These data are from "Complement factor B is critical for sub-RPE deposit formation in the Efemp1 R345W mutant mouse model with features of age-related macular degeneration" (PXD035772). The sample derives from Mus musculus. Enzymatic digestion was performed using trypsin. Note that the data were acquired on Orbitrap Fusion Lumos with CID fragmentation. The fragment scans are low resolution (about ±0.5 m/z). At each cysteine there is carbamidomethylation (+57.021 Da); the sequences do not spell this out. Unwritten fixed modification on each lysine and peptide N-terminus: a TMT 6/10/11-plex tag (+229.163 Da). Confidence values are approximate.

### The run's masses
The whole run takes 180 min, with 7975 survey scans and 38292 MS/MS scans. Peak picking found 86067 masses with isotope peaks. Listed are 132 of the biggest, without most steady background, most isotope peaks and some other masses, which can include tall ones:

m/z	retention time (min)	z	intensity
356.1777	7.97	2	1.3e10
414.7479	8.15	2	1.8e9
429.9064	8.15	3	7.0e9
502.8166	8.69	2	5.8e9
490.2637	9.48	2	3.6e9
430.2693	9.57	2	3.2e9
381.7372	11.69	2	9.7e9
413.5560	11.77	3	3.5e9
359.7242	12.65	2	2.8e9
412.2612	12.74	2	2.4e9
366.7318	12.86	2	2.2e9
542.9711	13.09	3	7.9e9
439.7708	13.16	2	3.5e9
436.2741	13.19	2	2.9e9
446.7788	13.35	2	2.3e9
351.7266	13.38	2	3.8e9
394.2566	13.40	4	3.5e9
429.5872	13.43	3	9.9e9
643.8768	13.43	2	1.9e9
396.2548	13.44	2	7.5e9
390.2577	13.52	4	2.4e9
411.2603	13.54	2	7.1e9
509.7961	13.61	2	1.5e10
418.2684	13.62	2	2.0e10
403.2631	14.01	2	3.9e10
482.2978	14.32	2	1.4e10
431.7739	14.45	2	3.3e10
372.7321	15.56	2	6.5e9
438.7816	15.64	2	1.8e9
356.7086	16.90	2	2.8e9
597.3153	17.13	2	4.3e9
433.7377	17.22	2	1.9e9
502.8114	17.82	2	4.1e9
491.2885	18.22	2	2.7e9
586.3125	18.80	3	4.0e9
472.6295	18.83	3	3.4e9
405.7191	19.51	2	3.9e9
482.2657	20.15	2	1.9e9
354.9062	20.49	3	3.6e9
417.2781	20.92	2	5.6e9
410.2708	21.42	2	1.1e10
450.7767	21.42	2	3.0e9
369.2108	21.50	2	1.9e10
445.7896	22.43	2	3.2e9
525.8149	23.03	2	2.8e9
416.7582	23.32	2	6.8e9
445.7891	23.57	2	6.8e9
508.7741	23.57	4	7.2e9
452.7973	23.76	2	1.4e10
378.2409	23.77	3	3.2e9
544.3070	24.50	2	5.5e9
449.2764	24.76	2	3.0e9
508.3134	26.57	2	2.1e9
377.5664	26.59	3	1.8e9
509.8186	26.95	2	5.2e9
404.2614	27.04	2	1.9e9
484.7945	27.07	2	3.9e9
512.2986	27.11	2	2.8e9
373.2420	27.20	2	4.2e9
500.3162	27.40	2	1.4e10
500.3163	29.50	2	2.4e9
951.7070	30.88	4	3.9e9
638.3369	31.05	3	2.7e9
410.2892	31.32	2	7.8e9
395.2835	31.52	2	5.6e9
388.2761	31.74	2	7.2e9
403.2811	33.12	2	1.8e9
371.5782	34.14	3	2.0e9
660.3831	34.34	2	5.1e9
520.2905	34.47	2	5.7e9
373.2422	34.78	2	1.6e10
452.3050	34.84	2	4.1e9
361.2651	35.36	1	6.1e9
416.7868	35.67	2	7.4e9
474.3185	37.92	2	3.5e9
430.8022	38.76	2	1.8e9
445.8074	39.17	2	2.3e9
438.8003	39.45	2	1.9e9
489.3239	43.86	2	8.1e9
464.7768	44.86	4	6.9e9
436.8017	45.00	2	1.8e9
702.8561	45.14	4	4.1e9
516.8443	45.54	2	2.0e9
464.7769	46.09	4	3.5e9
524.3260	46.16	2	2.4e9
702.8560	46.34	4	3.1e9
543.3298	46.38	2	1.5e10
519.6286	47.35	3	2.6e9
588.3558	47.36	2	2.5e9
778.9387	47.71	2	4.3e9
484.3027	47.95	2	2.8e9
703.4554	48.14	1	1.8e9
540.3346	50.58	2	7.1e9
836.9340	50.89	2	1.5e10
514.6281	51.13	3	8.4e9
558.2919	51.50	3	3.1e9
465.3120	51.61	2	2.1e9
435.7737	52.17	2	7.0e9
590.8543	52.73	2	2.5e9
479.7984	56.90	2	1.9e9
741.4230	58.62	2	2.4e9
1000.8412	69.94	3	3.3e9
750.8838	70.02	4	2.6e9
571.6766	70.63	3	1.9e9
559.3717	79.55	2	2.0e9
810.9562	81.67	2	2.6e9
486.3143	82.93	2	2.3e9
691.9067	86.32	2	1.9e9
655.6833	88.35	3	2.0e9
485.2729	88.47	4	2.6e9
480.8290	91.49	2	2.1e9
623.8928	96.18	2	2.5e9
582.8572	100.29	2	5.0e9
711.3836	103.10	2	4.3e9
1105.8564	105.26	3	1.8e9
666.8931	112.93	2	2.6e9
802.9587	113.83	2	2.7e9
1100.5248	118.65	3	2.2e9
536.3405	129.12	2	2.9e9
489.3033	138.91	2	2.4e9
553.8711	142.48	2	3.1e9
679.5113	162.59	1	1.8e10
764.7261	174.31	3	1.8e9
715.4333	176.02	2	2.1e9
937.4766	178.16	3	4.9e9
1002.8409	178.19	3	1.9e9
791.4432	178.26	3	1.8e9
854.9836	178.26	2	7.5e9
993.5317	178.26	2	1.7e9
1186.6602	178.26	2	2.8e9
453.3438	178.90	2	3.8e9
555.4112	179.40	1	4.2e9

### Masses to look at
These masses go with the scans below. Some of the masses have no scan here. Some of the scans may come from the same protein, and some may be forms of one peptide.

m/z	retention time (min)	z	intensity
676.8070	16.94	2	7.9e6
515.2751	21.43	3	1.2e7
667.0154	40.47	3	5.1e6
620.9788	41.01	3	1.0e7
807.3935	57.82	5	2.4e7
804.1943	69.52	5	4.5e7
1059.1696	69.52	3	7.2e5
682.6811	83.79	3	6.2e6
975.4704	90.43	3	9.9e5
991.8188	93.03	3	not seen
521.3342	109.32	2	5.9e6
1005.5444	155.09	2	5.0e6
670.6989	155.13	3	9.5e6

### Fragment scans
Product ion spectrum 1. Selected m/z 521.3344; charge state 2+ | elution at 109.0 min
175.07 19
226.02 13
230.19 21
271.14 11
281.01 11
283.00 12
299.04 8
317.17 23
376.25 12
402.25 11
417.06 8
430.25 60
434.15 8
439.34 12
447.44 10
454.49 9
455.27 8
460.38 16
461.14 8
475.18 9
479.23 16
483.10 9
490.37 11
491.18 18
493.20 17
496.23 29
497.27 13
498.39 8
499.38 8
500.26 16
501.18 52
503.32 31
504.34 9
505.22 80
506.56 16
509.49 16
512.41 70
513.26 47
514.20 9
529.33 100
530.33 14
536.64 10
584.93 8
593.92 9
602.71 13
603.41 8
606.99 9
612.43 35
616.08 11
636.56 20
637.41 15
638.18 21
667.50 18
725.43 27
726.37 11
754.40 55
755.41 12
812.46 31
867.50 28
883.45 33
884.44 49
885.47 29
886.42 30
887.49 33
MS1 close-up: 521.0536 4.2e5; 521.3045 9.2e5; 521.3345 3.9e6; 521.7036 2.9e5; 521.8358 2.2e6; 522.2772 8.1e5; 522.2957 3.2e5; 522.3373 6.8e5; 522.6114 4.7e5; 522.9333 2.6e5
Candidate: SLVPQLR (0.65) / another sequence or form (0.35)
Ions assigned:
175.07 y(1)
271.14 y(2)-NH3
317.17 b(1)
402.25 a(2)
430.25 b(2)
496.23 y(4)-NH3
497.27 y(4)-NH3 isotope
512.41 prec-H2O++
513.26 y(4)
514.20 y(4) isotope
529.33 b(3)
530.33 b(3) isotope
612.43 y(5)
725.43 y(6)
726.37 y(6) isotope
754.40 b(5)
755.41 b(5) isotope
867.50 b(6)

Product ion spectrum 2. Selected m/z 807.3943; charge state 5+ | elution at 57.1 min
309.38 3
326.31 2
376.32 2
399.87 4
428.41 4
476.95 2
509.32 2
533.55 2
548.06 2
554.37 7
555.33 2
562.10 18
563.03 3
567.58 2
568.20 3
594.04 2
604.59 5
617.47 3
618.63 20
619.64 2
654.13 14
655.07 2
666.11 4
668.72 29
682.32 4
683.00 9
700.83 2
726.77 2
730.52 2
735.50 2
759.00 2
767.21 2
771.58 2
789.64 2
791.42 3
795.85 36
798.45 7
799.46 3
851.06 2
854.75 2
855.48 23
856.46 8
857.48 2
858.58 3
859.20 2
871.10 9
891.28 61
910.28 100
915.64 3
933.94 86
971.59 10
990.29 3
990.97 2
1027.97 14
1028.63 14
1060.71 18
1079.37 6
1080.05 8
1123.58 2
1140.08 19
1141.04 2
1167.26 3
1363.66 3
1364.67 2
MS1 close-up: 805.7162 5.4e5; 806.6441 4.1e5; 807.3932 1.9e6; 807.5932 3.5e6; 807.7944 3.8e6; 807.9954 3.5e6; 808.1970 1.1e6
Candidate: GPP[Oxidation]GPM[Oxidation]GPP[Oxidation]GLAGPP[Oxidation]GESGREGSP[Oxidation]GAEGSP[Oxidation]GRDGAP[Oxidation]GAK (0.35) / another sequence or form (0.65)
Ions assigned:
309.38 y(4)++
376.32 y(1)
554.37 b(4)
555.33 b(4) isotope
562.10 b(10)++
617.47 y(4)
618.63 b(11)++
654.13 b(12)++
666.11 y(12)++
730.52 y(13)++
795.85 y(23)-H2O+++
798.45 b(6)
799.46 b(6) isotope
855.48 b(7)
856.46 b(7) isotope
971.59 y(29)+++
990.29 y(30)+++
1027.97 y(31)+++
1079.37 y(33)+++
1167.26 b(23)++
1363.66 b(13)
1364.67 b(13) isotope

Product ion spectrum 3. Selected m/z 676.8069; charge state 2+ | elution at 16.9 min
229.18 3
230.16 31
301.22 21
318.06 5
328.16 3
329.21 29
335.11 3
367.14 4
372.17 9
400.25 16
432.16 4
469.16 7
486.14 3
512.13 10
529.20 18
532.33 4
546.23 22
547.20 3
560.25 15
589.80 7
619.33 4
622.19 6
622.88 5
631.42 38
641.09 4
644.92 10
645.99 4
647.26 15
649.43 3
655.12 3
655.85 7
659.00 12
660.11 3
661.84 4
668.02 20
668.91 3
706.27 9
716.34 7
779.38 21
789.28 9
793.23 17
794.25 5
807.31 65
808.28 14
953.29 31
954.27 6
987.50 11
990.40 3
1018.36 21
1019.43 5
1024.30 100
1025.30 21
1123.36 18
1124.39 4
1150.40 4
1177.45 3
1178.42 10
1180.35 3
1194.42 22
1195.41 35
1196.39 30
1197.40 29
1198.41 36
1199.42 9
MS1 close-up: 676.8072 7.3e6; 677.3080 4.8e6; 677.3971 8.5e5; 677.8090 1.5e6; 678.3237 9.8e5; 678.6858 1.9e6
Candidate: VACSCPNCR (0.99)
Ions assigned:
301.22 a(1)
318.06 y(2)-NH3
329.21 b(1)
335.11 y(2)
372.17 a(2)
400.25 b(2)
432.16 y(3)-NH3
529.20 y(4)-NH3
532.33 a(3)
546.23 y(4)
547.20 y(4) isotope
560.25 b(3)
619.33 a(4)
647.26 b(4)
668.02 prec-H2O++
706.27 y(5)
789.28 b(5)-H2O
793.23 y(6)
794.25 y(6) isotope
807.31 b(5)
808.28 b(5) isotope
953.29 y(7)
954.27 y(7) isotope
990.40 a(7)
1018.36 b(7)
1019.43 b(7) isotope
1024.30 y(8)
1025.30 y(8) isotope
1150.40 a(8)
1178.42 b(8)

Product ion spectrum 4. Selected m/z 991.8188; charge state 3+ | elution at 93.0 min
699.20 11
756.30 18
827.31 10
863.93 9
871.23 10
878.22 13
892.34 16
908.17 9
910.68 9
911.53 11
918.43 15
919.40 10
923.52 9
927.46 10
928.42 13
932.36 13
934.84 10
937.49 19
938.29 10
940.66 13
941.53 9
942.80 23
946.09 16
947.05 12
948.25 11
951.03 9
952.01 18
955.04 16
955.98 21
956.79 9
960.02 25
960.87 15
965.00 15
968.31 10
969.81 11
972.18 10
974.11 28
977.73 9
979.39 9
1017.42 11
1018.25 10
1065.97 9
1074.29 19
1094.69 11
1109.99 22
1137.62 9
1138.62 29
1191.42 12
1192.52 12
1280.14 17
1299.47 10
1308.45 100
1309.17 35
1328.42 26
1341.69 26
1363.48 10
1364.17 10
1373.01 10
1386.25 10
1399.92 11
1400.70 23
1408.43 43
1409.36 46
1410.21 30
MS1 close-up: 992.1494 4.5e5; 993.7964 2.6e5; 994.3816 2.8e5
Candidate: Q[Deamidated]GPSGSSGERGPP[Oxidation]GPMGPPGLAGPPGESGR (0.25) / Q[Deamidated]GPSGSSGERGPPGPM[Oxidation]GPPGLAGPPGESGR (0.10) / QGPSGSSGERGPPGPM[Oxidation]GPPGLAGPPGESGR with an M+1 precursor (0.05) / another sequence or form (0.60)
Ions assigned (best match):
699.20 y(7)
756.30 y(8)
827.31 y(9)
940.66 b(18)++ or y(10)
1017.42 b(9) or b(20)++
1074.29 b(21)++
1094.69 y(12)
1191.42 y(13)
1308.45 y(29)++
1328.42 b(27)++

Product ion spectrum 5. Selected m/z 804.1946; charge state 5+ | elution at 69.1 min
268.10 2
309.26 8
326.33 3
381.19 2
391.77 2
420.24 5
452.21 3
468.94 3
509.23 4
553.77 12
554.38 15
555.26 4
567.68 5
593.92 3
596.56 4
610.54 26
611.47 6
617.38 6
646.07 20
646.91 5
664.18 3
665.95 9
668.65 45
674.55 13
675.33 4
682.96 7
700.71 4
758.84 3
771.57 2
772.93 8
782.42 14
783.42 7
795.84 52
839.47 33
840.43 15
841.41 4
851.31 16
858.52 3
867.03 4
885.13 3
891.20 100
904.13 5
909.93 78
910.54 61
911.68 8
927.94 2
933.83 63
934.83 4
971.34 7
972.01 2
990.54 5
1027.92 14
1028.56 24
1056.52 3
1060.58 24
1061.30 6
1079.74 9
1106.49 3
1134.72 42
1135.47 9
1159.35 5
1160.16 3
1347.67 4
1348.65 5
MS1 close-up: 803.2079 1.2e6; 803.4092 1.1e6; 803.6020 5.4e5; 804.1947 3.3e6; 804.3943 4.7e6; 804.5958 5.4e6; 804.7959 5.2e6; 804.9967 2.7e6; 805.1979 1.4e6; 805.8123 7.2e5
Candidate: GPP[Oxidation]GPMGPP[Oxidation]GLAGP[Oxidation]PGESGREGSP[Oxidation]GAEGSP[Oxidation]GRDGAP[Oxidation]GAK (0.20) / GP[Oxidation]PGPMGPP[Oxidation]GLAGPP[Oxidation]GESGREGSP[Oxidation]GAEGSP[Oxidation]GRDGAP[Oxidation]GAK (0.20) / another sequence or form (0.60)
Ions assigned (best match):
309.26 y(4)++
553.77 b(10)++
554.38 b(4)
555.26 b(4) isotope
593.92 y(10)++
610.54 b(11)++
617.38 y(4)
646.07 b(12)++
665.95 y(12)++
674.55 b(13)++
782.42 b(6)
783.42 b(6) isotope
839.47 b(7)
840.43 b(7) isotope
851.31 y(16)++
891.20 y(26)+++
909.93 y(27)+++
933.83 y(28)+++
1027.92 y(31)+++
1060.58 y(32)+++
1106.49 b(10)
1159.35 b(23)++
1347.67 b(13)
1348.65 b(13) isotope

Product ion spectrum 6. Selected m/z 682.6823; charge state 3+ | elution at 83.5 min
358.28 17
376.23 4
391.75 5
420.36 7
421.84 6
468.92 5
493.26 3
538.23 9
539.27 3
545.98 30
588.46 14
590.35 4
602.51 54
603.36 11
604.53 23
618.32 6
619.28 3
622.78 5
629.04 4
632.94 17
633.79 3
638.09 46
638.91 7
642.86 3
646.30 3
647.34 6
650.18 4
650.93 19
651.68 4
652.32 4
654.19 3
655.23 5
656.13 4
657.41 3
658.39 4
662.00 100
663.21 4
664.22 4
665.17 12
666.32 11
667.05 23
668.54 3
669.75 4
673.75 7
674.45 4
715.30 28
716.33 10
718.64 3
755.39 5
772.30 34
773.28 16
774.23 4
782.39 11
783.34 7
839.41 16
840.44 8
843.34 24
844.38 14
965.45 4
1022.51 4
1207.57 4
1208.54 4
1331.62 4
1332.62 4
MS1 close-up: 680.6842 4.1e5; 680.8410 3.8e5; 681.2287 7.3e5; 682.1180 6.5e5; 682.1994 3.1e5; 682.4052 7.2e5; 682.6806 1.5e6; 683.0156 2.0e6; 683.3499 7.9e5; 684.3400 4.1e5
Candidate: GPPGPM[Oxidation]GPPGLAGPP[Oxidation]GESGR (0.15) / GPPGP[Oxidation]MGPPGLAGPP[Oxidation]GESGR (0.15) / GPP[Oxidation]GPMGPPGLAGPP[Oxidation]GESGR (0.10) / another sequence or form (0.60)
Ions assigned (best match):
358.28 y(7)++
538.23 b(4)
539.27 b(4) isotope
545.98 b(10)++
602.51 b(11)++
604.53 y(13)++
618.32 y(6)
632.94 y(14)++
638.09 b(12)++
715.30 y(7)
716.33 y(7) isotope
772.30 y(8)
773.28 y(8) isotope
782.39 b(6)
839.41 b(7)
840.44 b(7) isotope
843.34 y(9)
844.38 y(9) isotope
1207.57 y(13)
1331.62 b(13)
1332.62 b(13) isotope

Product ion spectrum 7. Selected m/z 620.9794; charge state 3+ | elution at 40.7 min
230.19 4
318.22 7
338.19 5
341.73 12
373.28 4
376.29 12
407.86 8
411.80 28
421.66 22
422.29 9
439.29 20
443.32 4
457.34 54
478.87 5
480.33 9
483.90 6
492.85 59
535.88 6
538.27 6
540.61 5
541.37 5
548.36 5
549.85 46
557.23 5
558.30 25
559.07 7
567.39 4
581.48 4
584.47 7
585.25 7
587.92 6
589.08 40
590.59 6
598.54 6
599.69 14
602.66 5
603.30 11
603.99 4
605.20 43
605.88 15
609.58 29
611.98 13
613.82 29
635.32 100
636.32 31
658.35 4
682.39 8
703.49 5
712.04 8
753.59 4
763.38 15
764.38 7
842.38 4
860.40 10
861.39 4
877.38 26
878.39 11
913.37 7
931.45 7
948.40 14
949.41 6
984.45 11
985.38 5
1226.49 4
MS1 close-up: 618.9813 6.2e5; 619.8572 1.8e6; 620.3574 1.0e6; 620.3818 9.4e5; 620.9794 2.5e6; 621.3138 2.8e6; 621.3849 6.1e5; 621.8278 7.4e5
Candidate: IHSDCAANQPVTYR (0.99)
Ions assigned:
318.22 y(5)++
338.19 y(2)
341.73 b(4)++
421.66 b(5)++
439.29 y(3) or y(7)++
457.34 b(6)++
480.33 b(2)
492.85 b(7)++
538.27 y(4)
549.85 b(8)++
567.39 b(3)
605.20 b(9)-H2O++ or b(9)-NH3++
613.82 b(9)++
635.32 y(5)
636.32 y(5) isotope
682.39 b(4)
712.04 b(11)++
763.38 y(6)
764.38 y(6) isotope
842.38 b(5)
860.40 y(7)-NH3
861.39 y(7)-NH3 isotope
877.38 y(7)
878.39 y(7) isotope
913.37 b(6)
931.45 y(8)-NH3
948.40 y(8)
949.41 y(8) isotope
984.45 b(7)
985.38 b(7) isotope
1226.49 b(9)

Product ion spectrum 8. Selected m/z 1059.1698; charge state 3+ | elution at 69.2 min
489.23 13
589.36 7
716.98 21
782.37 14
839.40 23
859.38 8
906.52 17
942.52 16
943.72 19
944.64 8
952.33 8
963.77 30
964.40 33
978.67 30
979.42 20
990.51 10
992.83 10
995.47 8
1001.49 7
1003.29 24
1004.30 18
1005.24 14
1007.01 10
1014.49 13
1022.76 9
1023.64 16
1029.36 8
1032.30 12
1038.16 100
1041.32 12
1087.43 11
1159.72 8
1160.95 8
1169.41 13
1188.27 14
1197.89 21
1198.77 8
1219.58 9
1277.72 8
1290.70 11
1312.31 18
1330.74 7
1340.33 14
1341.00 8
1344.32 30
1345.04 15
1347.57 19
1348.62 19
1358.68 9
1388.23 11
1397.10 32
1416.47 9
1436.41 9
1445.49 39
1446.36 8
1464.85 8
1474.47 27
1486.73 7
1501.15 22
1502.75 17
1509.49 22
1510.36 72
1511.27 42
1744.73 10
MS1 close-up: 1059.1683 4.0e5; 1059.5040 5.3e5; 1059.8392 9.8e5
Candidate: GPP[Oxidation]GPMGPP[Oxidation]GLAGPP[Oxidation]GESGREGSP[Oxidation]GAEGSP[Oxidation]GR (0.25) / another sequence or form (0.75)
Ions assigned:
489.23 y(5)
716.98 y(15)++
782.37 b(6)
839.40 b(7)
859.38 y(9)
943.72 y(20)++
963.77 y(31)+++
978.67 y(21)++
1003.29 y(11)
1004.30 y(11) isotope
1022.76 b(20)++
1087.43 b(21)++
1169.41 y(25)++
1197.89 y(26)++
1219.58 b(11)
1290.70 b(12)
1340.33 y(29)++
1344.32 b(27)++
1347.57 b(13)
1348.62 b(13) isotope
1397.10 y(30)++
1445.49 y(31)++
1501.15 b(31)++

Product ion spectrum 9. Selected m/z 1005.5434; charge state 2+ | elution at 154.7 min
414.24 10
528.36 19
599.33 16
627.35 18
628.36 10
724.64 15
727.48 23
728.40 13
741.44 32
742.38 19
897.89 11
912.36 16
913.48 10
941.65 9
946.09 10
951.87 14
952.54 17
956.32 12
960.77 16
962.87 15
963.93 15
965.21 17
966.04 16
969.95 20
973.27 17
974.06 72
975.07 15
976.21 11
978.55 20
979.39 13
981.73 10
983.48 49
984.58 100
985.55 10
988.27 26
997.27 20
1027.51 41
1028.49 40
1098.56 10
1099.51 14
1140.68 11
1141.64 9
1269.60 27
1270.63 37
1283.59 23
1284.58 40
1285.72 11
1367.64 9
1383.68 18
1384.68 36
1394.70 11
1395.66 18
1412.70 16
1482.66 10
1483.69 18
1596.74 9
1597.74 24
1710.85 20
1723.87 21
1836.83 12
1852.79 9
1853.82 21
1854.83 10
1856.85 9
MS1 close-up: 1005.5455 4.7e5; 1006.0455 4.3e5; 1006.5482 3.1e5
Candidate: ALNAQGQDLENPLELR (0.99)
Ions assigned:
414.24 b(2)
528.36 b(3)
599.33 b(4)
627.35 y(5)
628.36 y(5) isotope
727.48 b(5)
728.40 b(5) isotope
741.44 y(6)
742.38 y(6) isotope
912.36 b(7)
913.48 b(7) isotope
983.48 y(8)
1027.51 b(8)
1098.56 y(9)
1140.68 b(9)
1141.64 b(9) isotope
1269.60 b(10)
1283.59 y(11)
1383.68 b(11)
1394.70 y(12)-NH3
1482.66 y(13)
1596.74 y(14)

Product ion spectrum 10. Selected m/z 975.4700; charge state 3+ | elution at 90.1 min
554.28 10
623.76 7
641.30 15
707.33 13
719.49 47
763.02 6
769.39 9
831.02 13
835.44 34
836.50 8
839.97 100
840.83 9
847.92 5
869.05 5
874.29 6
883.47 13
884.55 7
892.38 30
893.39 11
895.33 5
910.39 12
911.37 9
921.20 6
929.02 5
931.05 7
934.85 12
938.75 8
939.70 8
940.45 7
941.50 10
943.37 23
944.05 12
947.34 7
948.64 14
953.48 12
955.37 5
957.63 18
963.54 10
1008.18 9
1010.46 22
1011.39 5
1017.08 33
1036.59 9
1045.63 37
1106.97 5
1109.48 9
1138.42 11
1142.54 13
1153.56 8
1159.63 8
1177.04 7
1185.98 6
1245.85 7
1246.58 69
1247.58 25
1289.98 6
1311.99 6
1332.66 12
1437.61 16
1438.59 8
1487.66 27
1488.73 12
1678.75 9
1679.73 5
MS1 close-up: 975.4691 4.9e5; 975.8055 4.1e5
Candidate: unidentified

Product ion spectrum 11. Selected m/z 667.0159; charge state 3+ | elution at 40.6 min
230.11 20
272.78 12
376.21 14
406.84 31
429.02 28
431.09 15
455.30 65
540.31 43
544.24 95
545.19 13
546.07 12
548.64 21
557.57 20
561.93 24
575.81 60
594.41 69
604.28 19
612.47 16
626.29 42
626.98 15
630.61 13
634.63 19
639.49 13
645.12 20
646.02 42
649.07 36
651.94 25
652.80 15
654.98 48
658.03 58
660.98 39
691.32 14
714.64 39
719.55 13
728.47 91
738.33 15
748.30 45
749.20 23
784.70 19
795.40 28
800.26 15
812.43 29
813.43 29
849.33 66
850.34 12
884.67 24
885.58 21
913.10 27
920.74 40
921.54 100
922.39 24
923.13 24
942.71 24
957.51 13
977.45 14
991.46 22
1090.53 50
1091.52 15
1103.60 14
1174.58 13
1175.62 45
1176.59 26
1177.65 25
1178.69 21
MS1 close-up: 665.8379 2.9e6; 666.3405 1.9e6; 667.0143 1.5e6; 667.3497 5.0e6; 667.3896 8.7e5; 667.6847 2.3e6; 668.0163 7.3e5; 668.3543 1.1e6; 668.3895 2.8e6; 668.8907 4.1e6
Candidate: GP[Oxidation]RGAAGPP[Oxidation]GATGFP[Oxidation]GAAGR (0.70) / another sequence or form (0.30)
Ions assigned:
272.78 y(6)++
406.84 b(7)++
431.09 y(5)
455.30 b(8)++
540.31 b(10)++
544.24 y(6)
545.19 y(6) isotope
575.81 b(11)++
594.41 y(13)++
626.29 b(12)++
646.02 b(13)-H2O++
654.98 b(13)++
660.98 prec-H2O+++
691.32 y(7)
719.55 b(14)-H2O++
728.47 b(14)++
738.33 b(6)-NH3
748.30 y(8)
749.20 y(8) isotope
795.40 b(7)-NH3
800.26 y(18)++
812.43 b(7)
813.43 b(16)++
849.33 y(9)
850.34 y(9) isotope
884.67 b(18)++
913.10 b(19)++
977.45 y(11)
1090.53 y(12)
1091.52 y(12) isotope

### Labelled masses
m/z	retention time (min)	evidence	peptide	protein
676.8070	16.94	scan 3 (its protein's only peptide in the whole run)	VACSCPNCR	Sp4 (rests on one peptide)
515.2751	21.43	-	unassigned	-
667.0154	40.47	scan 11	GP[Oxidation]RGAAGPP[Oxidation]GATGFP[Oxidation]GAAGR (uncertain)	Col1a1, if the peptide is right
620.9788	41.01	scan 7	IHSDCAANQPVTYR	Dsg1a (or a close relative)
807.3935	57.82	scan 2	GPP[Oxidation]GPM[Oxidation]GPP[Oxidation]GLAGPP[Oxidation]GESGREGSP[Oxidation]GAEGSP[Oxidation]GRDGAP[Oxidation]GAK (only a guess)	Col1a1, if the peptide is right
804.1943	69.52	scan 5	GPP[Oxidation]GPMGPP[Oxidation]GLAGP[Oxidation]PGESGREGSP[Oxidation]GAEGSP[Oxidation]GRDGAP[Oxidation]GAK (only a guess)	Col1a1, if the peptide is right
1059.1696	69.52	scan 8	GPP[Oxidation]GPMGPP[Oxidation]GLAGPP[Oxidation]GESGREGSP[Oxidation]GAEGSP[Oxidation]GR (only a guess)	Col1a1, if the peptide is right
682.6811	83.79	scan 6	GPPGPM[Oxidation]GPPGLAGPP[Oxidation]GESGR (only a guess)	Col1a1, if the peptide is right
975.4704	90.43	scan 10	unassigned	-
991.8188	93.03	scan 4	Q[Deamidated]GPSGSSGERGPP[Oxidation]GPMGPPGLAGPPGESGR (only a guess)	Col1a1, if the peptide is right
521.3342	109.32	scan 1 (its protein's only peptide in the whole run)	SLVPQLR (uncertain)	Smarca2, if the peptide is right (rests on one peptide)
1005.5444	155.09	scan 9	ALNAQGQDLENPLELR	Dsg1a (or a close relative)
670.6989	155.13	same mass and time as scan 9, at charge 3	ALNAQGQDLENPLELR	Dsg1a (or a close relative)

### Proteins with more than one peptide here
- Scans 7 and 9: 2 peptides of Desmoglein-1-alpha (Dsg1a, Q61495). These scans cover residues 73-86 and 129-144 of its 1057 residues. Each could also come from a close relative.